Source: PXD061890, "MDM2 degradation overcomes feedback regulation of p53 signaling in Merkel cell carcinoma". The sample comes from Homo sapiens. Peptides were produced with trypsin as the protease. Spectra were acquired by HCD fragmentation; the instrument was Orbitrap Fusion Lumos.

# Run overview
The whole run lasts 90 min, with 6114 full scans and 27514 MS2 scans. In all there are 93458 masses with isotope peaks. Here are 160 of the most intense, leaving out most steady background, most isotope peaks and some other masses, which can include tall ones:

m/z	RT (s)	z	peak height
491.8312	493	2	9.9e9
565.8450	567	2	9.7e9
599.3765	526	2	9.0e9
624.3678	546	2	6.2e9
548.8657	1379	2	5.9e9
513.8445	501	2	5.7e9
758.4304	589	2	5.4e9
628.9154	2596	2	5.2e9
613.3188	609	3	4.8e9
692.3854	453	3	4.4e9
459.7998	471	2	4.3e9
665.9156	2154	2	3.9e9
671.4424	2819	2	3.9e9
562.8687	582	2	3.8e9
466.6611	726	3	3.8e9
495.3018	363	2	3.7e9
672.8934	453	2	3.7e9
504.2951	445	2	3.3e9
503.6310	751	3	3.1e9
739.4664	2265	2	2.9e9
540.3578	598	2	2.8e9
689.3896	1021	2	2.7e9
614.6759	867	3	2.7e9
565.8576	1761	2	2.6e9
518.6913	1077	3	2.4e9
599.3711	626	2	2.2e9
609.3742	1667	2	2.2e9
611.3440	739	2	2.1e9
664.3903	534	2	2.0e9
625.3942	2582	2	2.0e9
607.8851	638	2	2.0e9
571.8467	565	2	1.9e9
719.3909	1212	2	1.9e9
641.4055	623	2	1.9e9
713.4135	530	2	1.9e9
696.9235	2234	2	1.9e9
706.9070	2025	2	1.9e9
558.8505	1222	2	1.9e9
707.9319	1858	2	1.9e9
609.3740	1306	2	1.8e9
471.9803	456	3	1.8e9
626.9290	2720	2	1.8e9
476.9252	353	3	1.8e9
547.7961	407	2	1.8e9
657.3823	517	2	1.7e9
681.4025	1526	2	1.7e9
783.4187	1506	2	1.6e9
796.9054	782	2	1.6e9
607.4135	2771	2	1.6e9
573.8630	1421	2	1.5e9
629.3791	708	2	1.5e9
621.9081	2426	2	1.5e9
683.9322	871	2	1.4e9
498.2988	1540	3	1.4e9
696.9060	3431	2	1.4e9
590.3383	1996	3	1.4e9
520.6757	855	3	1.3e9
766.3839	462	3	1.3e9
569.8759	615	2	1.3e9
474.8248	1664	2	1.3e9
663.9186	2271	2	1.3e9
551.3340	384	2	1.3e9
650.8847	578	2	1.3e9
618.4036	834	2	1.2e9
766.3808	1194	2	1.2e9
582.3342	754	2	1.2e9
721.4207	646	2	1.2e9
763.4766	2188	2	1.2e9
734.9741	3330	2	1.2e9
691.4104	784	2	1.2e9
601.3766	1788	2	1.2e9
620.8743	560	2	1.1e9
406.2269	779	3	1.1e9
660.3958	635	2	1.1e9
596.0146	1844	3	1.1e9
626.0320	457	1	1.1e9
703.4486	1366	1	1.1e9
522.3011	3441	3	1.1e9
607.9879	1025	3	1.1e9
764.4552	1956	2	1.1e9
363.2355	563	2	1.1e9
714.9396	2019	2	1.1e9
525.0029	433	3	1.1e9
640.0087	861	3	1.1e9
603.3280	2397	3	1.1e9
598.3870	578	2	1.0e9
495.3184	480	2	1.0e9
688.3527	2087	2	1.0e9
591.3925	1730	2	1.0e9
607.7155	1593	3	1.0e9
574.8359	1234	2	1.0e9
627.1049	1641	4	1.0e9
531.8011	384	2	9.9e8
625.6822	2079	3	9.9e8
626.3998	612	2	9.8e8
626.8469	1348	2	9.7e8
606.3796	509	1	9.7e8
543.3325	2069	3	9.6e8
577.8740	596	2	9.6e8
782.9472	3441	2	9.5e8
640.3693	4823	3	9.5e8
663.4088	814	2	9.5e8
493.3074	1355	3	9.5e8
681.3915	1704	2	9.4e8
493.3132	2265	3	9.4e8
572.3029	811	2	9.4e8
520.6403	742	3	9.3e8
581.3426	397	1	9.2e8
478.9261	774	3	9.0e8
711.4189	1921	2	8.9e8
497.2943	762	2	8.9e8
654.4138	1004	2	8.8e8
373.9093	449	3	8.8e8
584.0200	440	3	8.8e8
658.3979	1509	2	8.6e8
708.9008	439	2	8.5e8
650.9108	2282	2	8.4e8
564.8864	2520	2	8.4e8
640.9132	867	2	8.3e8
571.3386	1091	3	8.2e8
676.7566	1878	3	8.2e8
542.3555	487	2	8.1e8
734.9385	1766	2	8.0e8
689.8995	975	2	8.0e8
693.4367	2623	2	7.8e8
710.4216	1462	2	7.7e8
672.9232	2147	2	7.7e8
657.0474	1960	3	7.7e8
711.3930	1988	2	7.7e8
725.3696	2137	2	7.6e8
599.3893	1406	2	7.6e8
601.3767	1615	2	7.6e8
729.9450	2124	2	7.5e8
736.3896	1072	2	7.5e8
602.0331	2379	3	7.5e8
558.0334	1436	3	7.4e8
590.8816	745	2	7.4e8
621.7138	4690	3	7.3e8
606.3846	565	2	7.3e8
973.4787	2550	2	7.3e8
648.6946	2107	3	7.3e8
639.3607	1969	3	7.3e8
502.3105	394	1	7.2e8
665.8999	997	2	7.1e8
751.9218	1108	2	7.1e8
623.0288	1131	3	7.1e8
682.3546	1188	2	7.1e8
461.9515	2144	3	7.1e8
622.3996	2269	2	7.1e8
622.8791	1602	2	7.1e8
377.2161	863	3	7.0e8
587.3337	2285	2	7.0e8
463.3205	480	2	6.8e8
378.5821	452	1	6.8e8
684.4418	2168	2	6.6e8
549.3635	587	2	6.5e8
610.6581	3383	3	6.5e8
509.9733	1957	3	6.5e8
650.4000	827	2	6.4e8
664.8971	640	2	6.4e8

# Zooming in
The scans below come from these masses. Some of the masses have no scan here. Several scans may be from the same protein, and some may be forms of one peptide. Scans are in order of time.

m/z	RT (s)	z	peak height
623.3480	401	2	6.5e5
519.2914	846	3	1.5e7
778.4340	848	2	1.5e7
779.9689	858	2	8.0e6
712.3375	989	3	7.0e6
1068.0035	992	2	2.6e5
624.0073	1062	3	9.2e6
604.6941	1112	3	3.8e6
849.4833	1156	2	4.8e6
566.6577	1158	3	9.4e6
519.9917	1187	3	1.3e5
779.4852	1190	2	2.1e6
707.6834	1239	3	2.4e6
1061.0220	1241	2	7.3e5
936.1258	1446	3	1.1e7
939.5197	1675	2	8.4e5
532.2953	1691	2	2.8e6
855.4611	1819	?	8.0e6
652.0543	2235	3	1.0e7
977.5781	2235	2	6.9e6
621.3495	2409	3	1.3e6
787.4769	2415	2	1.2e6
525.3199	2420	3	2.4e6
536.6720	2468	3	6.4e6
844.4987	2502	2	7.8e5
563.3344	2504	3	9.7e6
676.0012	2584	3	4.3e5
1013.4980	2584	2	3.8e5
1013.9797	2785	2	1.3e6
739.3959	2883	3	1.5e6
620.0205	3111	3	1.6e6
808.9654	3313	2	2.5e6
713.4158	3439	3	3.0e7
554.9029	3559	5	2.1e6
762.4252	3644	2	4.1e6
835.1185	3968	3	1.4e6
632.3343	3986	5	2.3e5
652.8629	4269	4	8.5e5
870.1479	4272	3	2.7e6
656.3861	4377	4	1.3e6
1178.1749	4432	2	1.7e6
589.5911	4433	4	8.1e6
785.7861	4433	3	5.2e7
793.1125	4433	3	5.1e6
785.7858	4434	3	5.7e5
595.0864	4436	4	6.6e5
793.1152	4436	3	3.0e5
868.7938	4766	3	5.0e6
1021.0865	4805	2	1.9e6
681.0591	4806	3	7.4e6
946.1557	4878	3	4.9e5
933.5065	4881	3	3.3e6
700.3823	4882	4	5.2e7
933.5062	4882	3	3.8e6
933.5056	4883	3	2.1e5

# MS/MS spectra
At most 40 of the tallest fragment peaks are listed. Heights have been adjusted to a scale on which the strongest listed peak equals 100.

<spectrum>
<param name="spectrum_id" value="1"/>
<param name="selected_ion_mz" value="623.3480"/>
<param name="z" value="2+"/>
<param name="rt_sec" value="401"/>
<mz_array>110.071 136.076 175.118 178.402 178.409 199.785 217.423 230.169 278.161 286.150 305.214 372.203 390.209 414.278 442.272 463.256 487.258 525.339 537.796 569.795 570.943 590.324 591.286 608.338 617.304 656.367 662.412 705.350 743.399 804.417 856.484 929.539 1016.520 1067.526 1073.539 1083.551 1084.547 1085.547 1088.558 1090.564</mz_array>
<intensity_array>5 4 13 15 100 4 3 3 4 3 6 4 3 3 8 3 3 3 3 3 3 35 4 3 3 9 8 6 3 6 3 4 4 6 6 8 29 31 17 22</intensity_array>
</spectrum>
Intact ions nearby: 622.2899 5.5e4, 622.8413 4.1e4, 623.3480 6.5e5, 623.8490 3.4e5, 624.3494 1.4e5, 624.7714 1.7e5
Sequence: (+304.21)-HVDSLSQR
Confidence: confident
Fragment annotation: Imm-H (110.071); y1 (175.118); y2-NH3 (286.150); intact tag (305.214); b4^2+ (372.203); y3 (390.209); a1 (414.278); b1 (442.272); b6-H2O^2+ (463.256); y5 (590.324); b3 (656.367); y6 (705.350); b4 (743.399); y7 (804.417); b5 (856.484)

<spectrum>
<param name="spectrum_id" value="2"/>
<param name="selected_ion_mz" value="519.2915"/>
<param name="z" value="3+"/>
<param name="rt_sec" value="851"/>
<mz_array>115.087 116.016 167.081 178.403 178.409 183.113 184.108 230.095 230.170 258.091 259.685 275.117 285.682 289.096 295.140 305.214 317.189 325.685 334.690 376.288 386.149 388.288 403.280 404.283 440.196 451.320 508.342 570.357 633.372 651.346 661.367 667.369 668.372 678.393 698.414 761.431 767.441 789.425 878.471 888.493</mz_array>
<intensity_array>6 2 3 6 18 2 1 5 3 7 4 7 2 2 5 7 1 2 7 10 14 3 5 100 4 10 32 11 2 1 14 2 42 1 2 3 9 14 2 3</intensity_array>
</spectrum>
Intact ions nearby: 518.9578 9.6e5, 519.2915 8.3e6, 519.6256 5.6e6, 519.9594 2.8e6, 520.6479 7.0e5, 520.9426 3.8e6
Sequence: (+304.21)-VPC(+57.02)QVC(+57.02)GK(+304.21)
Confidence: confident
Fragment annotation: int PC(+57.02)-CO (230.095); int PC(+57.02) (258.091); int C(+57.02)Q (289.096); intact tag (305.214); y3^2+ (334.690); a1 (376.288); int PC(+57.02)Q (386.149); b1 (404.283); y1 (451.320); y2 (508.342); a3 (633.372); y3-NH3 (651.346); b3 (661.367); y3 (668.372); a4 (761.431); y4 (767.441); b4 (789.425); y5-NH3 (878.471); b5 (888.493)

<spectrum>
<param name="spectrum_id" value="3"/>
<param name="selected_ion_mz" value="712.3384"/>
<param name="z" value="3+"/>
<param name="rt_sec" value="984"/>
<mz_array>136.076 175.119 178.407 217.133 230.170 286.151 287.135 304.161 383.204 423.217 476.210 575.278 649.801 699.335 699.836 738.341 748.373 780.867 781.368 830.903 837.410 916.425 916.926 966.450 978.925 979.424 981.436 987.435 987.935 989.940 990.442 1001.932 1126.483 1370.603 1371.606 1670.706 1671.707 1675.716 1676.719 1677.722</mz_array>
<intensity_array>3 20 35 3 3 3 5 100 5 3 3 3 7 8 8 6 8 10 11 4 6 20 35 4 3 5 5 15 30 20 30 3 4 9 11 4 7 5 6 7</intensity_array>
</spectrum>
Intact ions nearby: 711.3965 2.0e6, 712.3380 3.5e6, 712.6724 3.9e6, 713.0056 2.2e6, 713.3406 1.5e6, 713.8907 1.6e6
Sequence: (+304.21)-SGC(+57.02)RPFC(+57.02)EVYVGDER
Confidence: confident
Fragment annotation: Imm-Y (136.076); y1 (175.119); y2-H2O (286.151); y2-NH3 (287.135); y2 (304.161); b4^2+ (383.204); b5-NH3^2+ (423.217); y4 (476.210); y5 (575.278); b8^2+ (649.801); b9^2+ (699.335); b9^2+ iso1 (699.836); y6 (738.341); b4-NH3 (748.373); b10^2+ (780.867); b10^2+ iso1 (781.368); y7 (837.410); b13^2+ (916.425); b13^2+ iso1 (916.926); y8 (966.450); y9 (1126.483); y11 (1370.603); y11 iso1 (1371.606)

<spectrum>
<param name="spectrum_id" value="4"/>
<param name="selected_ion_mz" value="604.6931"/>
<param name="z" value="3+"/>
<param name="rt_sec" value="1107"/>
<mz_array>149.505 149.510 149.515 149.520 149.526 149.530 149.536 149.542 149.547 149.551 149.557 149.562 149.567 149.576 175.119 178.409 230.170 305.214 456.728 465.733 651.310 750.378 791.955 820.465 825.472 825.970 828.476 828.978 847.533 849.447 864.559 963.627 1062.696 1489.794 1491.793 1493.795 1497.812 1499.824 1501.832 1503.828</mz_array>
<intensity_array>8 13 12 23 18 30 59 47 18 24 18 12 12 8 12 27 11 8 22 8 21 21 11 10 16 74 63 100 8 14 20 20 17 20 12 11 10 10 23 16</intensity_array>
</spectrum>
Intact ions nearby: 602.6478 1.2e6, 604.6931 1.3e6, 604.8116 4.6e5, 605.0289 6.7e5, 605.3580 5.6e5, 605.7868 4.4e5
Sequence: (+304.21)-GC(+57.02)EVVVSGK(+304.21)LR
Confidence: confident
Fragment annotation: y1 (175.119); intact tag (305.214); b3 (651.310); b4 (750.378); y5-NH3 (847.533); b5 (849.447); y5 (864.559); y6 (963.627); y7 (1062.696)

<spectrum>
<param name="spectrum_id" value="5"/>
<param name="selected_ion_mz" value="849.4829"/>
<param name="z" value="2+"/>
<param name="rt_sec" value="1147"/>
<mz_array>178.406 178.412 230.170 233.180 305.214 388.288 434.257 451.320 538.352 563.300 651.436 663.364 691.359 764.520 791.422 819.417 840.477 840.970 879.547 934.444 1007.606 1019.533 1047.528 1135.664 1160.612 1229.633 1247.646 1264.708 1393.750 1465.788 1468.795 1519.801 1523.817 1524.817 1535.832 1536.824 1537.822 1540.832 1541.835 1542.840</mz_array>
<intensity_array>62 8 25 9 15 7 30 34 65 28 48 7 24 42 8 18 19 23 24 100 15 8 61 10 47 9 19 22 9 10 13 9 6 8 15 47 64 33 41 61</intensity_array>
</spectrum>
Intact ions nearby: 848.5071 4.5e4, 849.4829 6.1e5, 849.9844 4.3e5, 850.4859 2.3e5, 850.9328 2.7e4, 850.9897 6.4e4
Sequence: (+304.21)-EEQQDILSK(+304.21)
Confidence: confident
Fragment annotation: intact tag (305.214); b1 (434.257); y1 (451.320); y2 (538.352); b2 (563.300); y3 (651.436); a3 (663.364); b3 (691.359); y4 (764.520); a4 (791.422); b4 (819.417); parent-H2O^2+ (840.477); parent-NH3^2+ (840.970); y5 (879.547); b5 (934.444); y6 (1007.606); a6 (1019.533); b6 (1047.528); y7 (1135.664); b7 (1160.612); b8-H2O (1229.633); b8 (1247.646); y8 (1264.708)

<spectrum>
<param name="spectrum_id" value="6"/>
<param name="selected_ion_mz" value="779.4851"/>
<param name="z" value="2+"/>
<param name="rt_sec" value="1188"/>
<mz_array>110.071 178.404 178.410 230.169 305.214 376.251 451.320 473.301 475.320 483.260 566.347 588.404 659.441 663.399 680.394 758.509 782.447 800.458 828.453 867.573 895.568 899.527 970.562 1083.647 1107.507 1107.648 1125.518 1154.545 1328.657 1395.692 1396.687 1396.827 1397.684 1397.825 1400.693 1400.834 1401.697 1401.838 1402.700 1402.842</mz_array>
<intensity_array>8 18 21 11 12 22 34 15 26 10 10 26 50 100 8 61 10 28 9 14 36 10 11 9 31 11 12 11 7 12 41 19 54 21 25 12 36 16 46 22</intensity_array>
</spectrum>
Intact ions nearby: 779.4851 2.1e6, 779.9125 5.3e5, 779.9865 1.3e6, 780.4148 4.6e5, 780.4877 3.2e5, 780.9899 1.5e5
Sequence: (+304.21)-AVLAVHPDK(+304.21)
Confidence: confident
Fragment annotation: Imm-H (110.071); intact tag (305.214); b1 (376.251); y1 (451.320); b2 (475.320); y2 (566.347); b3 (588.404); b4 (659.441); y3 (663.399); b5 (758.509); y4-H2O (782.447); y4 (800.458); a6 (867.573); b6 (895.568); y5 (899.527); y6 (970.562); y7 (1083.647); b8 (1107.648)

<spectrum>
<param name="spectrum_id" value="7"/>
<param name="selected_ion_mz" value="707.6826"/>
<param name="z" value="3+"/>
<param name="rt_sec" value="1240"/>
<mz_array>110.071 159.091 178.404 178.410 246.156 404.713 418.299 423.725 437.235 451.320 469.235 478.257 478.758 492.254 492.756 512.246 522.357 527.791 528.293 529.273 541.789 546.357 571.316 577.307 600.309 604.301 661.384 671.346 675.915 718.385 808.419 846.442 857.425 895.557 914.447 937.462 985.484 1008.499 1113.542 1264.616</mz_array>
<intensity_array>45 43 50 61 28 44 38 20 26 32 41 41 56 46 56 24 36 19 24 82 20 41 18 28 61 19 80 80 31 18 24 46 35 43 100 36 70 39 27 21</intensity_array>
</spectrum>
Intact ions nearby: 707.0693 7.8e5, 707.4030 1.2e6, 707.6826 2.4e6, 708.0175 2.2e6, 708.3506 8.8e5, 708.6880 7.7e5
Sequence: (+304.21)-LQDM(+15.99)EAQAGWAAPGEAR
Confidence: confident
Fragment annotation: Imm-W (159.091); y2 (246.156); b1 (418.299); y5-NH3 (512.246); y5 (529.273); b2 (546.357); y6 (600.309); b3 (661.384); y7 (671.346); b4 (808.419); y8 (857.425); y9 (914.447); b5 (937.462); y10 (985.484); b6 (1008.499); y11 (1113.542); b9 (1264.616)

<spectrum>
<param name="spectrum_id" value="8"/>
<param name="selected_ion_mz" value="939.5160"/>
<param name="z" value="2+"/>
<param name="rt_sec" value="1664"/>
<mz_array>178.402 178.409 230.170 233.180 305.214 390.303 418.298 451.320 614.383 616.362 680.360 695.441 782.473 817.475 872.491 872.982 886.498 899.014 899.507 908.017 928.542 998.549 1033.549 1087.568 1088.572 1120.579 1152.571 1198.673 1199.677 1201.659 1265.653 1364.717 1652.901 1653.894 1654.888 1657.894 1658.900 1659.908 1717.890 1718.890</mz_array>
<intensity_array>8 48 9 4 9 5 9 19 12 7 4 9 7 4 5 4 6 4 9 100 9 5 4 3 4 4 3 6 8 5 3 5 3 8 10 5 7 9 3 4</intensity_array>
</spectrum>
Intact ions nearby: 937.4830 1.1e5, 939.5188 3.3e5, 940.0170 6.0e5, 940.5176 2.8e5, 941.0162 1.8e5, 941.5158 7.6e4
Sequence: (+304.21)-LM(+15.99)DGNVSNIYK(+304.21)
Confidence: confident
Fragment annotation: intact tag (305.214); a1 (390.303); b1 (418.298); y1 (451.320); y2 (614.383); b3-CH4SO (616.362); b3 (680.360); b6-CH4SO (886.498); y5 (928.542); b8-CH4SO (1087.568); b8-CH4SO iso1 (1088.572); y8 (1198.673); y8 iso1 (1199.677)

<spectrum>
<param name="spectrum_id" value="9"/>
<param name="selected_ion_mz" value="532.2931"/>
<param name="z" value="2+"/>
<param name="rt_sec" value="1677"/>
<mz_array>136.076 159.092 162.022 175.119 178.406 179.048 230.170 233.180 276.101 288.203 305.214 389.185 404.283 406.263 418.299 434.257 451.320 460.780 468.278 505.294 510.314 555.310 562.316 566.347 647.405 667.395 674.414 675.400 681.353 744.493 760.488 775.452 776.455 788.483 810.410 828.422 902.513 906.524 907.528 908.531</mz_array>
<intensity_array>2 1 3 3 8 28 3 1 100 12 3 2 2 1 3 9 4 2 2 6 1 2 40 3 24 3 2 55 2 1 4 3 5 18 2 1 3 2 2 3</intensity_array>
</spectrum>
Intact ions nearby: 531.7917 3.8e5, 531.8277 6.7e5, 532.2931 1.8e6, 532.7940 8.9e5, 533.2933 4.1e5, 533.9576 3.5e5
Sequence: (+304.21)-EAGILPC(+57.02)
Confidence: confident
Fragment annotation: y1 (179.048); y2 (276.101); intact tag (305.214); y3 (389.185); a1 (406.263); b1 (434.257); b2 (505.294); b3 (562.316); a4 (647.405); b4 (675.400); a5 (760.488); b5 (788.483)

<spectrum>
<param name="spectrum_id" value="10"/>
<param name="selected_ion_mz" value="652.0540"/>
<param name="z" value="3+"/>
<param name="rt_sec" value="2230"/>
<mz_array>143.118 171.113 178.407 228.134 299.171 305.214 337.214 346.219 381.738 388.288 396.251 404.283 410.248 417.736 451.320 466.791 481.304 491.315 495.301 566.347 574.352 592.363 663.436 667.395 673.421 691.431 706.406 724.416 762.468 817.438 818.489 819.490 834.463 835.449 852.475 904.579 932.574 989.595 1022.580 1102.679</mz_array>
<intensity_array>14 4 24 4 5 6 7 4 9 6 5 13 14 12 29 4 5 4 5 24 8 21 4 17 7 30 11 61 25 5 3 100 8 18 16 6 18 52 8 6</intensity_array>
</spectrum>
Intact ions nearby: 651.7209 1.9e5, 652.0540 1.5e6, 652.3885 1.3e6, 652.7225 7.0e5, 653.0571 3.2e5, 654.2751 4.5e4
Sequence: (+304.21)-VSTVAGIGIQGTDK(+304.21)
Confidence: confident
Fragment annotation: int VA-CO (143.118); int VA (171.113); int VAG (228.134); int GIQ (299.171); intact tag (305.214); b1 (404.283); y5-H2O^2+ (417.736); y1 (451.320); b2 (491.315); y2 (566.347); b3-H2O (574.352); b3 (592.363); a4 (663.436); y3 (667.395); b4-H2O (673.421); b4 (691.431); y4-H2O (706.406); y4 (724.416); b5 (762.468); b6 (819.490); y5-H2O (834.463); y5-NH3 (835.449); y5 (852.475); a7 (904.579); b7 (932.574); b8 (989.595); y7 (1022.580); b9 (1102.679)

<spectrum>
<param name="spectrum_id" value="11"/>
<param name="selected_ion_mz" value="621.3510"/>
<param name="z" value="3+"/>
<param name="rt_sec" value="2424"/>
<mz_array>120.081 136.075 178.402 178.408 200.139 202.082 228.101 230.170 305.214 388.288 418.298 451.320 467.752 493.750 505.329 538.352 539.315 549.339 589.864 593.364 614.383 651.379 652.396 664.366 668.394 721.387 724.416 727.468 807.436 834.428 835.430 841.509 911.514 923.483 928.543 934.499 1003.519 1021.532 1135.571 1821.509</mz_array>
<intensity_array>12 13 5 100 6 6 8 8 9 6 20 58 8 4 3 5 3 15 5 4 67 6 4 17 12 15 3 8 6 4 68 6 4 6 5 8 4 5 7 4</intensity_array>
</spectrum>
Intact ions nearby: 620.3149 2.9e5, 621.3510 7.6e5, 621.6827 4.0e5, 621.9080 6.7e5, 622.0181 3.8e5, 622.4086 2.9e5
Relative to scan 8, this peptide measures about 15.99 Da lighter. Shared peaks include that scan's b1, y1, y2 and y5. Shifted by that mass: scan 8's b3 to 664.366.
Sequence: (+304.21)-LMDGNVSNIYK(+304.21)
Confidence: confident
Fragment annotation: Imm-Y (136.075); int SN (202.082); intact tag (305.214); b1 (418.298); y1 (451.320); b2 (549.339); y2 (614.383); b3 (664.366); b4 (721.387); y3 (727.468); a5 (807.436); b5 (835.430); y4 (841.509); y5-NH3 (911.514); y5 (928.543); b6 (934.499); b7-H2O (1003.519); b7 (1021.532); b8 (1135.571)

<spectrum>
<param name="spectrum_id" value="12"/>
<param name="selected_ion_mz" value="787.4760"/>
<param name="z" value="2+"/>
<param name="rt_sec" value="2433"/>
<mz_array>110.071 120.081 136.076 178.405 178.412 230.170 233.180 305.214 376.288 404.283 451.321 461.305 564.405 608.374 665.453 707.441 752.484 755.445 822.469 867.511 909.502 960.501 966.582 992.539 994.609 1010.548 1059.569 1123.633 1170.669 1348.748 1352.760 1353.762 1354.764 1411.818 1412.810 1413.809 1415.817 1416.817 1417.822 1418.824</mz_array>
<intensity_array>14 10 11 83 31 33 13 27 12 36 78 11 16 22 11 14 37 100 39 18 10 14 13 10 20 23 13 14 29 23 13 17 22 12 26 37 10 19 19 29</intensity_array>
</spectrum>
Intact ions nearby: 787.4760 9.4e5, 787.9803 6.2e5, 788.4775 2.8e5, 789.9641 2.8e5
Sequence: (+304.21)-VGFVDSTIK(+304.21)
Confidence: confident
Fragment annotation: Imm-F (120.081); intact tag (305.214); a1 (376.288); b1 (404.283); y1 (451.321); b2 (461.305); y2 (564.405); b3 (608.374); y3 (665.453); b4 (707.441); y4 (752.484); b5 (822.469); y5 (867.511); b6 (909.502); y6 (966.582); b7-H2O (992.539); b7 (1010.548); b8 (1123.633); y8 (1170.669)

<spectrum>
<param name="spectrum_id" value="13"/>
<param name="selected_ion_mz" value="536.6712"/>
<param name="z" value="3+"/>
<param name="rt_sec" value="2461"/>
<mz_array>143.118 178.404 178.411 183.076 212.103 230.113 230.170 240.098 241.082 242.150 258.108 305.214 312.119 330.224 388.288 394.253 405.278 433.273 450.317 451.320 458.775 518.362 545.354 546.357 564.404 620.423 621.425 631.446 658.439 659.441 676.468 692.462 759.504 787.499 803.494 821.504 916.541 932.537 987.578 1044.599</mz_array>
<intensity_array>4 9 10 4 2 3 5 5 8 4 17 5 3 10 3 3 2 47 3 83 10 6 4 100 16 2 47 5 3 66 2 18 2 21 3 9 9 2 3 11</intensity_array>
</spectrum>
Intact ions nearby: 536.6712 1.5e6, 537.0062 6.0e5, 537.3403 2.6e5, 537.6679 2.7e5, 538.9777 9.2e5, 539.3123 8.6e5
Sequence: (+304.21)-QLLQEAGIK(+304.21)
Confidence: confident
Fragment annotation: int QE-CO (230.113); int QE-H2O (240.098); int LQ (242.150); int QE (258.108); intact tag (305.214); a1 (405.278); b1 (433.273); y1 (451.320); a2 (518.362); b2 (546.357); y2 (564.404); y3 (621.425); a3 (631.446); b3 (659.441); y4 (692.462); a4 (759.504); b4 (787.499); y5-H2O (803.494); y5 (821.504); b5 (916.541); y6-NH3 (932.537); b6 (987.578); b7 (1044.599)

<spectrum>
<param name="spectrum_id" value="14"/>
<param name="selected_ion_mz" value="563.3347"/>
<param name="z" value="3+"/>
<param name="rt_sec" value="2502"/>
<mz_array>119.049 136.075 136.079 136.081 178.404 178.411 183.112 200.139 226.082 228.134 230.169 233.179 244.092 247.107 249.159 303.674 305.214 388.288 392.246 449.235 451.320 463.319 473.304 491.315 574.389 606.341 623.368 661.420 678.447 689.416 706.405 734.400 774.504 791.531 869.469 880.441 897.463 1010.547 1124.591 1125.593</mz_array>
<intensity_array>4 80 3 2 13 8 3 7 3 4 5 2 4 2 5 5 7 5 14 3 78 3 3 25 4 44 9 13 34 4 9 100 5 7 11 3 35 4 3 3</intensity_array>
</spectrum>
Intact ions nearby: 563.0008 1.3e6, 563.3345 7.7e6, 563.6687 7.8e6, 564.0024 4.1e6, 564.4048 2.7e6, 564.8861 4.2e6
Sequence: (+304.21)-SVDQYLNIK(+304.21)
Confidence: confident
Fragment annotation: Imm-Y (136.075); int LN-CO (200.139); int LN (228.134); int DQ (244.092); intact tag (305.214); b1 (392.246); y1 (451.320); a2 (463.319); b2-H2O (473.304); b2 (491.315); b3 (606.341); y3-NH3 (661.420); y3 (678.447); a4 (706.405); b4 (734.400); y4-NH3 (774.504); y4 (791.531); a5 (869.469); b5-NH3 (880.441); b5 (897.463); b6 (1010.547); b7 (1124.591); b7 iso1 (1125.593)

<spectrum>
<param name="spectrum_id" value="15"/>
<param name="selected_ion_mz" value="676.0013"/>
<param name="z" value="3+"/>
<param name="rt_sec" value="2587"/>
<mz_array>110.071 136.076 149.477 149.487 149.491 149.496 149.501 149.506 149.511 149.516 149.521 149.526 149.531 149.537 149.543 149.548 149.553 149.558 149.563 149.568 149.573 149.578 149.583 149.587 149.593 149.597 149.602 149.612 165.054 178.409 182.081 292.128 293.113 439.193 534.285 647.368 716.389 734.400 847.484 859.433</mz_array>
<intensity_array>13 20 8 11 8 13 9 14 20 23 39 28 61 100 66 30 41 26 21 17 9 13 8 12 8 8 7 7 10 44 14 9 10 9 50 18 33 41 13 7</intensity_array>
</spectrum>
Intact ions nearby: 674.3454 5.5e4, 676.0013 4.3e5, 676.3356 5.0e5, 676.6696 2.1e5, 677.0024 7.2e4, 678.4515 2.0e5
Sequence: (+304.21)-NDLSIC(+57.02)GTLHSVDQY
Confidence: probable
Fragment annotation: Imm-H (110.071); Imm-Y (136.076); y1 (182.081); y2-H2O (292.128); y2-NH3 (293.113); int HSVD (439.193); b2 (534.285); b3 (647.368); b4-H2O (716.389); b4 (734.400); b5 (847.484)

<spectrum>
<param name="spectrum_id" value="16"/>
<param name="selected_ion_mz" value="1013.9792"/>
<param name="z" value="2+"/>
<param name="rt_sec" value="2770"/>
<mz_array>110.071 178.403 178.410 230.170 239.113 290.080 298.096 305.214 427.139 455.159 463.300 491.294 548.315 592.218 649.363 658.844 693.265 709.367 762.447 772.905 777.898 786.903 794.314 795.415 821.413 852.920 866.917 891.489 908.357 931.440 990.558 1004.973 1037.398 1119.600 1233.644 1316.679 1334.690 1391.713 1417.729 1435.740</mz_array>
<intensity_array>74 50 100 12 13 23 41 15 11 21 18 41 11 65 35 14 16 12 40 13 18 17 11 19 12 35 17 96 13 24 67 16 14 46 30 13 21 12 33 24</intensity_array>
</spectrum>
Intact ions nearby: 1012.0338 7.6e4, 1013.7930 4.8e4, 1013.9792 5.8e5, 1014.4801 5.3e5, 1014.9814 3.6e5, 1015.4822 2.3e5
Sequence: (+304.21)-WGTIEVENTTHC(+57.02)EF
Confidence: confident
Fragment annotation: Imm-H (110.071); int TH (239.113); int C(+57.02)E (290.080); int HC(+57.02) (298.096); intact tag (305.214); int HC(+57.02)E (427.139); y3 (455.159); a1 (463.300); b1 (491.294); b2 (548.315); y4 (592.218); b3 (649.363); y5 (693.265); b4 (762.447); b11-H2O^2+ (777.898); b11^2+ (786.903); y6 (794.314); b12^2+ (866.917); b5 (891.489); y7 (908.357); b13^2+ (931.440); b6 (990.558); parent-H2O^2+ (1004.973); y8 (1037.398); b7 (1119.600); b8 (1233.644); b9-H2O (1316.679); b9 (1334.690); b10-H2O (1417.729); b10 (1435.740)

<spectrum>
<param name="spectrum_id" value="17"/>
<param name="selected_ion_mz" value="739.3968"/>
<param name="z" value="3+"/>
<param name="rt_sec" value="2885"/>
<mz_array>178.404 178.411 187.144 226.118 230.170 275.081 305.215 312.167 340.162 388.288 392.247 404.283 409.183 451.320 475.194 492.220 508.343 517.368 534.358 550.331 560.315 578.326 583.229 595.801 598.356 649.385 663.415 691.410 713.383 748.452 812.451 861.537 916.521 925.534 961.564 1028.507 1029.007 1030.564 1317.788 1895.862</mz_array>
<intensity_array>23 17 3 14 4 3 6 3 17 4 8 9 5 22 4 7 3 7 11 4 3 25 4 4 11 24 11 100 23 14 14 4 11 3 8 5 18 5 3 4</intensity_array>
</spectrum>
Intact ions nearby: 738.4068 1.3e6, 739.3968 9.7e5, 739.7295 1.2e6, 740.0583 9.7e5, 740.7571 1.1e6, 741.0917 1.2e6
Sequence: (+304.21)-SWLPQNC(+57.02)TLVDM(+15.99)K(+304.21)
Confidence: confident
Fragment annotation: int PQ (226.118); int NC(+57.02) (275.081); intact tag (305.215); int PQN (340.162); b1 (392.247); y1 (451.320); y2-CH4SO (534.358); a2 (550.331); b2-H2O (560.315); b2 (578.326); y2 (598.356); y3-CH4SO (649.385); a3 (663.415); b3 (691.410); y3 (713.383); y4-CH4SO (748.452); y4 (812.451); y5-CH4SO (861.537); b5 (916.521); y5 (925.534); b6 (1030.564)

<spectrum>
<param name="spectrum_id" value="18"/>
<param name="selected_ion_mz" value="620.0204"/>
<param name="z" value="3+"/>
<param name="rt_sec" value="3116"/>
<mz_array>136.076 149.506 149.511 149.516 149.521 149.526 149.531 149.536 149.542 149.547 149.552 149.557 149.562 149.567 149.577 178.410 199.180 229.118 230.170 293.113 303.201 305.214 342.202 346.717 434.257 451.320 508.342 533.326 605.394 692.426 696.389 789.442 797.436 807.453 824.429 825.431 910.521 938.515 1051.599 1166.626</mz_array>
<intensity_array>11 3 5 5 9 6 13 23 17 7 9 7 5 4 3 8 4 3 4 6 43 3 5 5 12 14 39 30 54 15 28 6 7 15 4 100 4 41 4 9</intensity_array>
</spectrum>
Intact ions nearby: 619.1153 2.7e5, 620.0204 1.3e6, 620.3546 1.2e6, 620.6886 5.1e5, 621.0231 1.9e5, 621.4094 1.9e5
Sequence: (+304.21)-EVYELLDSPGK(+304.21)
Confidence: confident
Fragment annotation: Imm-Y (136.076); int LD (229.118); int YE (293.113); y3^2+ (303.201); intact tag (305.214); int LLD (342.202); y4^2+ (346.717); b1 (434.257); y1 (451.320); y2 (508.342); b2 (533.326); y3 (605.394); y4 (692.426); b3 (696.389); y5-H2O (789.442); a4 (797.436); y5 (807.453); b4 (825.431); a5 (910.521); b5 (938.515); b6 (1051.599); b7 (1166.626)

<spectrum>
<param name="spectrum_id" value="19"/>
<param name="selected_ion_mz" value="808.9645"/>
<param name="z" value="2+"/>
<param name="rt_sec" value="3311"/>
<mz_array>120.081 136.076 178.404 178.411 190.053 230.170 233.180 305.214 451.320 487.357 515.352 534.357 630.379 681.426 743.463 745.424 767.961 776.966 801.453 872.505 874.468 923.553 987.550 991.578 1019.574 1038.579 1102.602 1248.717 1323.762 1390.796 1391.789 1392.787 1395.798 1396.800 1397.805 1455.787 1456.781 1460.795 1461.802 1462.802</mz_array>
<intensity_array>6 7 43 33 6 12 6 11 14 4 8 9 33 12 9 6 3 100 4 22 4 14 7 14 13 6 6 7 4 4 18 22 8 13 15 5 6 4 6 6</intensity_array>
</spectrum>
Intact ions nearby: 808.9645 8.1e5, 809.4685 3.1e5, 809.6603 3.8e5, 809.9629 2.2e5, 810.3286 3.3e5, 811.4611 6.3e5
Sequence: (+304.21)-PLDIEFM(+15.99)K(+304.21)
Confidence: likely
Other contenders: (+304.21)-PLDLEFM(+15.99)K(+304.21), unlikely
The I/L forms fit the peaks equally well.
Fragment annotation (best match): Imm-F (120.081); intact tag (305.214); y1 (451.320); a2 (487.357); b2 (515.352); y2-CH4SO (534.357); b3 (630.379); y3-CH4SO (681.426); b4 (743.463); y3 (745.424); parent-CH4SO^2+ (776.966); b5 (872.505); y4 (874.468); y5-CH4SO (923.553); y5 (987.550); a6 (991.578); b6 (1019.574); y6-CH4SO (1038.579)

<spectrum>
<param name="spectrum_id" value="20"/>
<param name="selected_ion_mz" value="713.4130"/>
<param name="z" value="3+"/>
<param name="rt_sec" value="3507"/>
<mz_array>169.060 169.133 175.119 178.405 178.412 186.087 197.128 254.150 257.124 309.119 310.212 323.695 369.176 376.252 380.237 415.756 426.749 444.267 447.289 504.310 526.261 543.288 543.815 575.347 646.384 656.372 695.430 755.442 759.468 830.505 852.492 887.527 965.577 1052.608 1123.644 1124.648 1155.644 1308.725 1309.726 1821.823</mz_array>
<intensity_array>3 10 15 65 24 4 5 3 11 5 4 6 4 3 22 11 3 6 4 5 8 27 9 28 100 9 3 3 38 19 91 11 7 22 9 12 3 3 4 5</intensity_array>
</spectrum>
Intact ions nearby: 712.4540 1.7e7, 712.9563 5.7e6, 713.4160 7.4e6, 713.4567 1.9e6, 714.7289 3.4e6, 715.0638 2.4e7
Sequence: (+304.21)-AAGAAIAGQASLPVLPGVDR
Confidence: confident
Fragment annotation: int PV-CO (169.133); y1 (175.119); int GQ (186.087); int PV (197.128); int PGV (254.150); int AGQ (257.124); int LPV (310.212); int PGVD (369.176); b1 (376.252); y8^2+ (426.749); b2 (447.289); b3 (504.310); y5-NH3 (526.261); y5 (543.288); b4 (575.347); b5 (646.384); y6 (656.372); y7 (755.442); b6 (759.468); b7 (830.505); y8 (852.492); b8 (887.527); y9 (965.577); y10 (1052.608); y11 (1123.644); y11 iso1 (1124.648); b11-H2O (1155.644); y13 (1308.725); y13 iso1 (1309.726)

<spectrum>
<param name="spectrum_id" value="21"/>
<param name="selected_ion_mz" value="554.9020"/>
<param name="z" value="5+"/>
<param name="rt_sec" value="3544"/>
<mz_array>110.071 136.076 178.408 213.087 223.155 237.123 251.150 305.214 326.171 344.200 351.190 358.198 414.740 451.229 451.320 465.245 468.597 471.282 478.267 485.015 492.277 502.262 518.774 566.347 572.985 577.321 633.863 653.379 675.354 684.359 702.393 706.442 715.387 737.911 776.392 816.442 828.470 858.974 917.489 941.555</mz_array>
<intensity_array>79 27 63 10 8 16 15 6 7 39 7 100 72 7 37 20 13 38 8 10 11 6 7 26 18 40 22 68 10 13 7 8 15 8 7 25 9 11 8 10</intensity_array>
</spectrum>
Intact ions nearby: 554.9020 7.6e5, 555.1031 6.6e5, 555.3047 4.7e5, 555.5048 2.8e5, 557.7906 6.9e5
Sequence: (+304.21)-C(+57.02)IHLLPDLHALEHTYSDK(+304.21)
Confidence: confident
Fragment annotation: Imm-H (110.071); Imm-Y (136.076); int PD (213.087); int IH-CO (223.155); int IH (251.150); intact tag (305.214); int LPD (326.171); b3^2+ (358.198); b4^2+ (414.740); int HALE (451.229); y1 (451.320); b1 (465.245); b9^3+ (468.597); b5^2+ (471.282); b10^3+ (492.277); y10^3+ (502.262); y6-H2O^2+ (518.774); y2 (566.347); b12^3+ (572.985); b7^2+ (577.321); b8^2+ (633.863); y3 (653.379); y9-H2O^2+ (675.354); y9^2+ (684.359); b9^2+ (702.393); b3 (715.387); b10^2+ (737.911); y4 (816.442); b4 (828.470); b12^2+ (858.974); y5 (917.489); b5 (941.555)

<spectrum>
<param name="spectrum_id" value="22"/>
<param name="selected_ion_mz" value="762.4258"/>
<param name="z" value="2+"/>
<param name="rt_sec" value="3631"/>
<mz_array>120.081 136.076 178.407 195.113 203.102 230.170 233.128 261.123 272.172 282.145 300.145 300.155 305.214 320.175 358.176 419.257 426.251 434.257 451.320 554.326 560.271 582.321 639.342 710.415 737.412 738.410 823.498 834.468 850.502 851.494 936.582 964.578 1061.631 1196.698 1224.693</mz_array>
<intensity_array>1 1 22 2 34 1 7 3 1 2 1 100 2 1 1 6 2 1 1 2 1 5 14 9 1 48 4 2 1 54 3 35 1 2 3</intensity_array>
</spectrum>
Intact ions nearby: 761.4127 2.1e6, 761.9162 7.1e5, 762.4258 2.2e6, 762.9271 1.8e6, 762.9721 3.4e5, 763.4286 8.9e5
Sequence: (+304.21)-NYGVIIPYPPS
Confidence: confident
Fragment annotation: Imm-Y (136.076); int PP (195.113); y2 (203.102); int PY-CO (233.128); int PY (261.123); y3-H2O (282.145); y3 (300.155); intact tag (305.214); int PYP (358.176); b1 (419.257); a2 (554.326); y5 (560.271); b2 (582.321); b3 (639.342); a4 (710.415); b4 (738.410); a5 (823.498); b5-NH3 (834.468); b5 (851.494); a6 (936.582); b6 (964.578); b7 (1061.631); a8 (1196.698); b8 (1224.693)

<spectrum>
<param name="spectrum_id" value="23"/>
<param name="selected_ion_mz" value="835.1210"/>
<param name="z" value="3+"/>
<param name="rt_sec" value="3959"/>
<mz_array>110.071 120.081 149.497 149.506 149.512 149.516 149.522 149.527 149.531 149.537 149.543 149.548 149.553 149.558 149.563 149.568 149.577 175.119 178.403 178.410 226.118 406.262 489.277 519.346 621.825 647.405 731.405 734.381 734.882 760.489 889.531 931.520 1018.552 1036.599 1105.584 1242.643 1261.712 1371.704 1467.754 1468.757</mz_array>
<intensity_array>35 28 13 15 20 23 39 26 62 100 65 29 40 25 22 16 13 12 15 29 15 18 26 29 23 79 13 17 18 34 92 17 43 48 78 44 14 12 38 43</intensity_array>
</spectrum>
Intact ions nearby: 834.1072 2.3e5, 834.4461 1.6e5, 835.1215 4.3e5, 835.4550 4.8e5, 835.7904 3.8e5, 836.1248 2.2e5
Sequence: (+304.21)-TIQIEFPQHSSSLLESLNR
Confidence: confident
Fragment annotation: Imm-H (110.071); Imm-F (120.081); y1 (175.119); int PQ (226.118); b1 (406.262); y4 (489.277); b2 (519.346); y11^2+ (621.825); b3 (647.405); y6 (731.405); y13^2+ (734.381); y13^2+ iso1 (734.882); b4 (760.489); b5 (889.531); y8 (931.520); y9 (1018.552); b6 (1036.599); y10 (1105.584); y11 (1242.643); b8 (1261.712); y13 (1467.754); y13 iso1 (1468.757)

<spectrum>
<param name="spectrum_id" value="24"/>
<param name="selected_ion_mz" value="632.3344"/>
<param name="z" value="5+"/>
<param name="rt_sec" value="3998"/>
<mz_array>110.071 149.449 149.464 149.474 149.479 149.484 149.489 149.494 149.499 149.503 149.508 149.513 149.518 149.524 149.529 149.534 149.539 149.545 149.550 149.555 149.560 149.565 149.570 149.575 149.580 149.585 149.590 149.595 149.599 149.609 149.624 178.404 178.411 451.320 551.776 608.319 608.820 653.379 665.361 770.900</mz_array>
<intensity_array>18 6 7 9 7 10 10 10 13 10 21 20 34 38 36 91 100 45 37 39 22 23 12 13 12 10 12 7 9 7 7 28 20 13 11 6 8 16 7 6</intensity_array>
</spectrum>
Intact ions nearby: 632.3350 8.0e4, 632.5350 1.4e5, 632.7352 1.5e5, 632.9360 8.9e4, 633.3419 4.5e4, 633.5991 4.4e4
Sequence: (+304.21)-C(+57.02)INC(+57.02)IHLLPDLHALEHTYSDK(+304.21)
Confidence: possible
Fragment annotation: Imm-H (110.071); y1 (451.320); b6^2+ (551.776); b7^2+ (608.319); b7^2+ iso1 (608.820); y3 (653.379); b10^2+ (770.900)

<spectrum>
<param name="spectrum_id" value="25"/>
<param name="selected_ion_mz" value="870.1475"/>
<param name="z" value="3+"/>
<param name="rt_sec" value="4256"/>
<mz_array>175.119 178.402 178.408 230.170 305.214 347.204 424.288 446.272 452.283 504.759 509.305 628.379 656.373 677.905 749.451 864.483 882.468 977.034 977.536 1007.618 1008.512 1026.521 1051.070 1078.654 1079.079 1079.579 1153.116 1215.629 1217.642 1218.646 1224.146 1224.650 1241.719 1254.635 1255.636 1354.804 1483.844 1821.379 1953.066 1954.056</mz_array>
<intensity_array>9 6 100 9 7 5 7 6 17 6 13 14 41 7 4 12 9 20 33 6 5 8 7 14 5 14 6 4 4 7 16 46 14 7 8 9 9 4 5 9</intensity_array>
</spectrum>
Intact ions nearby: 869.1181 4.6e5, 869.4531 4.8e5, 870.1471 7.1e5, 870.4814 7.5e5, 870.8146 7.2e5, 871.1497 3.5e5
Sequence: (+304.21)-FGFPEGSVELYAEK(+304.21)VATR
Confidence: confident
Fragment annotation: y1 (175.119); intact tag (305.214); y3 (347.204); a1 (424.288); y4 (446.272); b1 (452.283); b2 (509.305); a3 (628.379); b3 (656.373); y9^2+ (677.905); b5 (882.468); y15^2+ (977.034); y15^2+ iso1 (977.536); y6 (1007.618); b7-H2O (1008.512); b7 (1026.521); y7 (1078.654); y17^2+ (1079.079); y8 (1241.719); b9 (1254.635); b9 iso1 (1255.636); y9 (1354.804); y10 (1483.844); y15 (1953.066); y15 iso1 (1954.056)

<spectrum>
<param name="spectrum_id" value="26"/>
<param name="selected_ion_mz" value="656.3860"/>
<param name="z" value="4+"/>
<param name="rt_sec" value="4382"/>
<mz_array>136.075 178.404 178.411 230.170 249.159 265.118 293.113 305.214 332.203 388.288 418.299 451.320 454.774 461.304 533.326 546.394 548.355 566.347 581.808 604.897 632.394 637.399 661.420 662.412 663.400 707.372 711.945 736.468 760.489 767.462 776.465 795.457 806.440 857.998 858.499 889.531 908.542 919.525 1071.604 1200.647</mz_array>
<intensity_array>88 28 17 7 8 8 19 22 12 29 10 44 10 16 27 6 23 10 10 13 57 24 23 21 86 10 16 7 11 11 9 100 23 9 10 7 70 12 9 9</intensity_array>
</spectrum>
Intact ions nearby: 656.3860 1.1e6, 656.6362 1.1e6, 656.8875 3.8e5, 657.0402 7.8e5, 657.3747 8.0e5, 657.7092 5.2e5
Sequence: (+304.21)-IDVYLYEVDIK(+304.21)PDK(+304.21)
Confidence: confident
Fragment annotation: Imm-Y (136.075); int YE-CO (265.118); int YE (293.113); intact tag (305.214); y3^2+ (332.203); b1 (418.299); y1 (451.320); b2 (533.326); int IK(+304.21) (546.394); y4^2+ (548.355); y2 (566.347); y5^2+ (604.897); b3 (632.394); int DIK(+304.21) (661.420); y6^2+ (662.412); y3 (663.400); y7^2+ (711.945); int VDIK(+304.21) (760.489); y8-H2O^2+ (767.462); y8^2+ (776.465); b4 (795.457); y9^2+ (857.998); y9^2+ iso1 (858.499); b5 (908.542); b6 (1071.604); b7 (1200.647)
Probably mixed in: (+304.21)-IC(+57.02)EVINEAVWK(+304.21) (3+), giving y2 (637.399); b3 (707.372); y3 (736.468); b4 (806.440); b5 (919.525)

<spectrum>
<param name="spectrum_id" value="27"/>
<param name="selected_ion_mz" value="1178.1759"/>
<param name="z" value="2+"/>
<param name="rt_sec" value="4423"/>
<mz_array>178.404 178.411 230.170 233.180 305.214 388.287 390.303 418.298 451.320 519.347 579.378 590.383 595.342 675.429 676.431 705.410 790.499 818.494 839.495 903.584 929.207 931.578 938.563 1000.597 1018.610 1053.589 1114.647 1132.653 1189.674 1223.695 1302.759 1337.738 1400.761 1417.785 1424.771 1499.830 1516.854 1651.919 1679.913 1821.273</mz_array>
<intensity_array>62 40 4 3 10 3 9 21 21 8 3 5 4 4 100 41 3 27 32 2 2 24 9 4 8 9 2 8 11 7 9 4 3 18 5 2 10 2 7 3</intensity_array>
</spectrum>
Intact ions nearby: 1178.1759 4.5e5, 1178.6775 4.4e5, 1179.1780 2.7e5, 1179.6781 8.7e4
Sequence: (+304.21)-ITADLLSNGIDVYPQK(+304.21)
Confidence: confident
Fragment annotation: intact tag (305.214); a1 (390.303); b1 (418.298); y1 (451.320); b2 (519.347); y2 (579.378); b3 (590.383); y3 (676.431); b4 (705.410); a5 (790.499); b5 (818.494); y4 (839.495); a6 (903.584); b6 (931.578); y5 (938.563); b7-H2O (1000.597); b7 (1018.610); y6 (1053.589); b8-H2O (1114.647); b8 (1132.653); b9 (1189.674); y8 (1223.695); b10 (1302.759); y9 (1337.738); b11-NH3 (1400.761); b11 (1417.785); y10 (1424.771); b12-NH3 (1499.830); b12 (1516.854); a13 (1651.919); b13 (1679.913)

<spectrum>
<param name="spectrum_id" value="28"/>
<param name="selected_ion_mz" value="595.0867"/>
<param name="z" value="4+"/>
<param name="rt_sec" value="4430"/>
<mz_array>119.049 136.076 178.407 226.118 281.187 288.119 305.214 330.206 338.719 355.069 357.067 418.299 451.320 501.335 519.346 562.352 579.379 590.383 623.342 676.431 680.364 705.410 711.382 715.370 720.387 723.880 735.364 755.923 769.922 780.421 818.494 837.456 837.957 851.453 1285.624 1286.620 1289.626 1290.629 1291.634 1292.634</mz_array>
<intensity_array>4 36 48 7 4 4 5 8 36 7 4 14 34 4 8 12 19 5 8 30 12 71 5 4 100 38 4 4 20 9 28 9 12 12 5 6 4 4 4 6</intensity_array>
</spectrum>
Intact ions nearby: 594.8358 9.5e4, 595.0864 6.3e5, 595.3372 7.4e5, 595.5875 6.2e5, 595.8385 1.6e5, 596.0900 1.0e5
Compared with scan 27, the neutral mass is about 21.98 Da heavier. Recurring here: scan 27's b1, b2, b3, b4, b5, y1, y2 and y3.
Sequence: (+304.21)-ITADLLSNGIDVYPQK(+304.21) with a sodium ion in place of a proton (+21.982 Da) (unlocalised)
Confidence: probable
Fragment annotation: Imm-Y (136.076); int PQ (226.118); int TAD (288.119); intact tag (305.214); y3-NH3^2+ (330.206); y3^2+ (338.719); b1 (418.299); y1 (451.320); b2-H2O (501.335); b2 (519.346); y2-NH3 (562.352); y2 (579.379); b3 (590.383); y8^2+ (623.342); y3 (676.431); y9^2+ (680.364); b4 (705.410); y10-NH3^2+ (715.370); y10^2+ (723.880); y11^2+ (780.421); b5 (818.494)

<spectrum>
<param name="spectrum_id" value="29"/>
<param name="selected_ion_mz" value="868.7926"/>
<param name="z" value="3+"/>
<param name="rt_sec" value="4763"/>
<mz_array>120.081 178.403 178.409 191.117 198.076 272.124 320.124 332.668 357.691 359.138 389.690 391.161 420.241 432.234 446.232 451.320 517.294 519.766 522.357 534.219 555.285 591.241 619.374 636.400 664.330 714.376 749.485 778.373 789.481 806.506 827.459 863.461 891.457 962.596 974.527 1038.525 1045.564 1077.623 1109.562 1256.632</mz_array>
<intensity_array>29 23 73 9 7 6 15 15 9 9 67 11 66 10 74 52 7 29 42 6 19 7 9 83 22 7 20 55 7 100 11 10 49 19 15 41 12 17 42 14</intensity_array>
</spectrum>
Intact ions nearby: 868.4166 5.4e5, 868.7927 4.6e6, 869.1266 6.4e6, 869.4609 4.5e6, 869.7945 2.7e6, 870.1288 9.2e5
Sequence: (+304.21)-DPM(+15.99)NLFAFGDVDGVGINAK(+304.21)
Confidence: confident
Fragment annotation: Imm-F (120.081); int GDV (272.124); int FGD (320.124); int PM(+15.99)N (359.138); int AFGD (391.161); b1 (420.241); y1 (451.320); b2 (517.294); y2 (522.357); y3-NH3 (619.374); y3 (636.400); b3 (664.330); b4-CH4SO (714.376); y4 (749.485); b4 (778.373); y5-NH3 (789.481); y5 (806.506); b5-CH4SO (827.459); a5 (863.461); b5 (891.457); y7 (962.596); b6-CH4SO (974.527); b6 (1038.525); b7-CH4SO (1045.564); y8 (1077.623); b7 (1109.562); b8 (1256.632)

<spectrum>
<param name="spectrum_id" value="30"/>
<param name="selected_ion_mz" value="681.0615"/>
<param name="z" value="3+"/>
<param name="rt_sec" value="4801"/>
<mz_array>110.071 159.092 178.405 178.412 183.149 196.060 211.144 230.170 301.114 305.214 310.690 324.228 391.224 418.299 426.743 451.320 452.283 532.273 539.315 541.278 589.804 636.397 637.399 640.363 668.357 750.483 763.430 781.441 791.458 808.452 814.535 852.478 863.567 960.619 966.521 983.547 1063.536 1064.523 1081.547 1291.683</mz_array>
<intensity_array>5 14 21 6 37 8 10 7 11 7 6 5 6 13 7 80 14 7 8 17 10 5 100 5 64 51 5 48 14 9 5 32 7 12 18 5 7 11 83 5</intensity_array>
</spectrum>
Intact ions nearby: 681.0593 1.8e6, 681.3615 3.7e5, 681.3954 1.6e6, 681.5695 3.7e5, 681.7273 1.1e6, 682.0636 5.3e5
Sequence: (+304.21)-FSELANDPILWK(+304.21)
Confidence: confident
Fragment annotation: Imm-W (159.092); int PI-CO (183.149); int PI (211.144); int AND (301.114); intact tag (305.214); y2-NH3^2+ (310.690); int PIL (324.228); y1 (451.320); b1 (452.283); b2 (539.315); y2 (637.399); a3 (640.363); b3 (668.357); y3 (750.483); b4-H2O (763.430); b4 (781.441); b5 (852.478); y4 (863.567); y5 (960.619); b6 (966.521); b7-H2O (1063.536); b7-NH3 (1064.523); b7 (1081.547); b9 (1291.683)

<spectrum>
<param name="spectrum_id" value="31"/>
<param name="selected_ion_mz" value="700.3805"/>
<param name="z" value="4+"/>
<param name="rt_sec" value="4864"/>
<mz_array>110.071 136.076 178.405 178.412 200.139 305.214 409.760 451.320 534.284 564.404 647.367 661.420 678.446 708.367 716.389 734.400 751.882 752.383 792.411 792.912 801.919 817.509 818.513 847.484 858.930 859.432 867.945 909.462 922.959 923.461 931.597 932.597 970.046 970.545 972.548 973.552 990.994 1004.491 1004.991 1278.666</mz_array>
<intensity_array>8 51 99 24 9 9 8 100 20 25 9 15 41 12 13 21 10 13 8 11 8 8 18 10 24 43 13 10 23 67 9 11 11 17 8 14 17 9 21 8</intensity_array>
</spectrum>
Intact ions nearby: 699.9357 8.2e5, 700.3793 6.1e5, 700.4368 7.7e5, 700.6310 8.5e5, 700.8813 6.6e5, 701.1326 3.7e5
Relative to scan 15, this peptide measures about 772.51 Da heavier. The peaks in common include that scan's b2, b3, b4 and b5.
Sequence: (+304.21)-NDLSIC(+57.02)GTLHSVDQYLNIK(+304.21)
Confidence: confident
Fragment annotation: Imm-H (110.071); Imm-Y (136.076); intact tag (305.214); y1 (451.320); b2 (534.284); y2 (564.404); b3 (647.367); y3-NH3 (661.420); y3 (678.446); b10^2+ (708.367); b4-H2O (716.389); b4 (734.400); b11^2+ (751.882); b11^2+ iso1 (752.383); b12-H2O^2+ (792.411); b12-H2O^2+ iso1 (792.912); b5 (847.484); b13^2+ (858.930); b13^2+ iso1 (859.432); b14^2+ (922.959); b15^2+ (1004.491); b9 (1278.666)

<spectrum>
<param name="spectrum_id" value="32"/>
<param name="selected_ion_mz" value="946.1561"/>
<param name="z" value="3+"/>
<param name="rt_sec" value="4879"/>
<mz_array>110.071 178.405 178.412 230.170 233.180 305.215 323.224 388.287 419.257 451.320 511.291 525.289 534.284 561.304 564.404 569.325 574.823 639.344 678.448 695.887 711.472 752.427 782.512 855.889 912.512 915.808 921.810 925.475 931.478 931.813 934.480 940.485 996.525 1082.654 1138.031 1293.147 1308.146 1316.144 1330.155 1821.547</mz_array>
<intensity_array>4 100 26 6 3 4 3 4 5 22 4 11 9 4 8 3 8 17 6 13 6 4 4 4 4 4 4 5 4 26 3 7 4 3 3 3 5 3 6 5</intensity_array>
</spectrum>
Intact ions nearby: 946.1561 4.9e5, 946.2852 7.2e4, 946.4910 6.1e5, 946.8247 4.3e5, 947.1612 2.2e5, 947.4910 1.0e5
Sequence: (+304.21)-NDLSIC(+57.02)GTLHSVDQYLNIK(+304.21) + a calcium ion in place of two protons (+37.947 Da) (site open)
Confidence: possible
Fragment annotation: Imm-H (110.071); intact tag (305.215); b1 (419.257); y1 (451.320); b2 (534.284); y2 (564.404); y3 (678.448); parent-NH3^3+ (940.485); y6 (1082.654)

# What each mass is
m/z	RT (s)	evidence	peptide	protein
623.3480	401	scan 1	(+304.21)-HVDSLSQR	SEPTIN9
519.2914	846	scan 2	(+304.21)-VPC(+57.02)QVC(+57.02)GK(+304.21)	PATZ1
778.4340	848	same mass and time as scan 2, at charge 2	(+304.21)-VPC(+57.02)QVC(+57.02)GK(+304.21)	PATZ1
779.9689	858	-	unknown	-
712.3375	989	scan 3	(+304.21)-SGC(+57.02)RPFC(+57.02)EVYVGDER	GAK
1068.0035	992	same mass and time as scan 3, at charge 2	(+304.21)-SGC(+57.02)RPFC(+57.02)EVYVGDER	GAK
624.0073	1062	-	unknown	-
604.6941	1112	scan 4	(+304.21)-GC(+57.02)EVVVSGK(+304.21)LR	RPS3
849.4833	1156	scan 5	(+304.21)-EEQQDILSK(+304.21)	GAK
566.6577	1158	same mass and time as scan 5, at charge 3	(+304.21)-EEQQDILSK(+304.21)	GAK
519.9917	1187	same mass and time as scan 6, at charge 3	(+304.21)-AVLAVHPDK(+304.21)	GAK
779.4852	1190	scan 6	(+304.21)-AVLAVHPDK(+304.21)	GAK
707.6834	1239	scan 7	(+304.21)-LQDM(+15.99)EAQAGWAAPGEAR	WNK2
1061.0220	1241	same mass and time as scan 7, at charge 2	(+304.21)-LQDM(+15.99)EAQAGWAAPGEAR	WNK2
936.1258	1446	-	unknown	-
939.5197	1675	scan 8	(+304.21)-LM(+15.99)DGNVSNIYK(+304.21)	CYFIP2
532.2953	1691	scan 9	(+304.21)-EAGILPC(+57.02)	PATZ1
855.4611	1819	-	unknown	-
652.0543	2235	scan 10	(+304.21)-VSTVAGIGIQGTDK(+304.21)	NHLRC2
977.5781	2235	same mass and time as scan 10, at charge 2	(+304.21)-VSTVAGIGIQGTDK(+304.21)	NHLRC2
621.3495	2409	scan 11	(+304.21)-LMDGNVSNIYK(+304.21)	CYFIP2
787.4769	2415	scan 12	(+304.21)-VGFVDSTIK(+304.21)	WNK2
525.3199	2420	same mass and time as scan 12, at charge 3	(+304.21)-VGFVDSTIK(+304.21)	WNK2
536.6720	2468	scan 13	(+304.21)-QLLQEAGIK(+304.21)	PAICS
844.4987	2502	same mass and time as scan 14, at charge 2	(+304.21)-SVDQYLNIK(+304.21)	LSM2
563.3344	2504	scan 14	(+304.21)-SVDQYLNIK(+304.21)	LSM2
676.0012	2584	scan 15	(+304.21)-NDLSIC(+57.02)GTLHSVDQY	LSM2
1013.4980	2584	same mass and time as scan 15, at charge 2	(+304.21)-NDLSIC(+57.02)GTLHSVDQY	LSM2
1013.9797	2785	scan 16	(+304.21)-WGTIEVENTTHC(+57.02)EF	SEPTIN9
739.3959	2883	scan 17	(+304.21)-SWLPQNC(+57.02)TLVDM(+15.99)K(+304.21)	PAICS
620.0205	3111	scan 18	(+304.21)-EVYELLDSPGK(+304.21)	PAICS
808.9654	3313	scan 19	(+304.21)-PLDIEFM(+15.99)K(+304.21) (I or L uncertain)	SEPTIN9 (or a close relative)
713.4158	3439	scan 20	(+304.21)-AAGAAIAGQASLPVLPGVDR	PATZ1
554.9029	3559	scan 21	(+304.21)-C(+57.02)IHLLPDLHALEHTYSDK(+304.21)	NHLRC2
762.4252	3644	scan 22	(+304.21)-NYGVIIPYPPS	CYFIP2
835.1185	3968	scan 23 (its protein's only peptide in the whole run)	(+304.21)-TIQIEFPQHSSSLLESLNR	ZBTB9 (rests on one peptide)
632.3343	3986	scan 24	(+304.21)-C(+57.02)INC(+57.02)IHLLPDLHALEHTYSDK(+304.21) (only a guess)	NHLRC2, if the peptide is right
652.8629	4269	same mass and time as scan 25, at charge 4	(+304.21)-FGFPEGSVELYAEK(+304.21)VATR	RPS3
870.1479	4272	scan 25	(+304.21)-FGFPEGSVELYAEK(+304.21)VATR	RPS3
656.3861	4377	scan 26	(+304.21)-IDVYLYEVDIK(+304.21)PDK(+304.21)	AGO3
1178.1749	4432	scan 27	(+304.21)-ITADLLSNGIDVYPQK(+304.21)	SEPTIN9
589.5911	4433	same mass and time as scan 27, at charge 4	(+304.21)-ITADLLSNGIDVYPQK(+304.21)	SEPTIN9
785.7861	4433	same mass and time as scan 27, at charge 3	(+304.21)-ITADLLSNGIDVYPQK(+304.21)	SEPTIN9
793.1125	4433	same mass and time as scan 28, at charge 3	(+304.21)-ITADLLSNGIDVYPQK(+304.21) with a sodium ion in place of a proton (+21.982 Da) (unlocalised)	SEPTIN9
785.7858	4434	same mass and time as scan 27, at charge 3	(+304.21)-ITADLLSNGIDVYPQK(+304.21)	SEPTIN9
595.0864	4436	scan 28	(+304.21)-ITADLLSNGIDVYPQK(+304.21) + a sodium ion in place of a proton (+21.982 Da) (site open)	SEPTIN9
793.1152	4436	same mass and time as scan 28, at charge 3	(+304.21)-ITADLLSNGIDVYPQK(+304.21) plus a sodium ion in place of a proton (+21.982 Da), site not determined	SEPTIN9
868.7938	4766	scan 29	(+304.21)-DPM(+15.99)NLFAFGDVDGVGINAK(+304.21)	NHLRC2
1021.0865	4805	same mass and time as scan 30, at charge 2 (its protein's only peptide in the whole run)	(+304.21)-FSELANDPILWK(+304.21)	FBXO11 (rests on one peptide)
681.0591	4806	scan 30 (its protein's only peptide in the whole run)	(+304.21)-FSELANDPILWK(+304.21)	FBXO11 (rests on one peptide)
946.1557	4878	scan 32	(+304.21)-NDLSIC(+57.02)GTLHSVDQYLNIK(+304.21), carrying a calcium ion in place of two protons (+37.947 Da) at an undetermined site (only a guess)	LSM2, if the peptide is right
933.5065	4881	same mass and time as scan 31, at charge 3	(+304.21)-NDLSIC(+57.02)GTLHSVDQYLNIK(+304.21)	LSM2
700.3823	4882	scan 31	(+304.21)-NDLSIC(+57.02)GTLHSVDQYLNIK(+304.21)	LSM2
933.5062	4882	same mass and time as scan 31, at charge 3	(+304.21)-NDLSIC(+57.02)GTLHSVDQYLNIK(+304.21)	LSM2
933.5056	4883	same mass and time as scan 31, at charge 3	(+304.21)-NDLSIC(+57.02)GTLHSVDQYLNIK(+304.21)	LSM2

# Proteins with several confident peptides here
- Scans 1, 16, 19, 27 and 28: 4 peptides of Septin-9 (SEPTIN9, Q9UHD8). These scans cover residues 77-84, 424-431, 461-476 and 520-533 of its 586 residues. 1 of the peptides could also come from a close relative.
- Scans 2, 9 and 20: 3 peptides of POZ-, AT hook-, and zinc finger-containing protein 1 (PATZ1, Q9HBE1). These scans cover residues 215-234, 288-294 and 468-475 of its 687 residues.
- Scans 3, 5 and 6: 3 peptides of Cyclin-G-associated kinase (GAK, O14976). These scans cover residues 593-607, 740-748 and 1270-1278 of its 1311 residues.
- Scans 4 and 25: 2 peptides of Small ribosomal subunit protein uS3 (RPS3, P23396). These scans cover residues 77-94 and 133-143 of its 243 residues.
- Scans 7 and 12: 2 peptides of Serine/threonine-protein kinase WNK2 (WNK2, Q9Y3S1). These scans cover residues 1579-1587 and 2192-2208 of its 2297 residues.
- Scans 8, 11 and 22: 2 peptides of Cytoplasmic FMR1-interacting protein 2 (CYFIP2, Q96F07). These scans cover residues 273-283 and 757-767 of its 1278 residues.
- Scans 10, 21 and 29: 3 peptides of NHL repeat-containing protein 2 (NHLRC2, Q8NBF2). These scans cover residues 93-110, 311-324 and 455-473 of its 726 residues. Scan 24 may belong here too.
- Scans 13, 17 and 18: 3 peptides of Bifunctional phosphoribosylaminoimidazole carboxylase/phosphoribosylaminoimidazole succinocarboxamide synthetase (PAICS, P22234). These scans cover residues 20-30, 66-74 and 179-191 of its 425 residues.
- Scans 14, 15 and 31: 3 peptides of U6 snRNA-associated Sm-like protein LSm2 (LSM2, Q9Y333). These scans cover residues 21-39 of its 95 residues. Scan 32 may belong here too.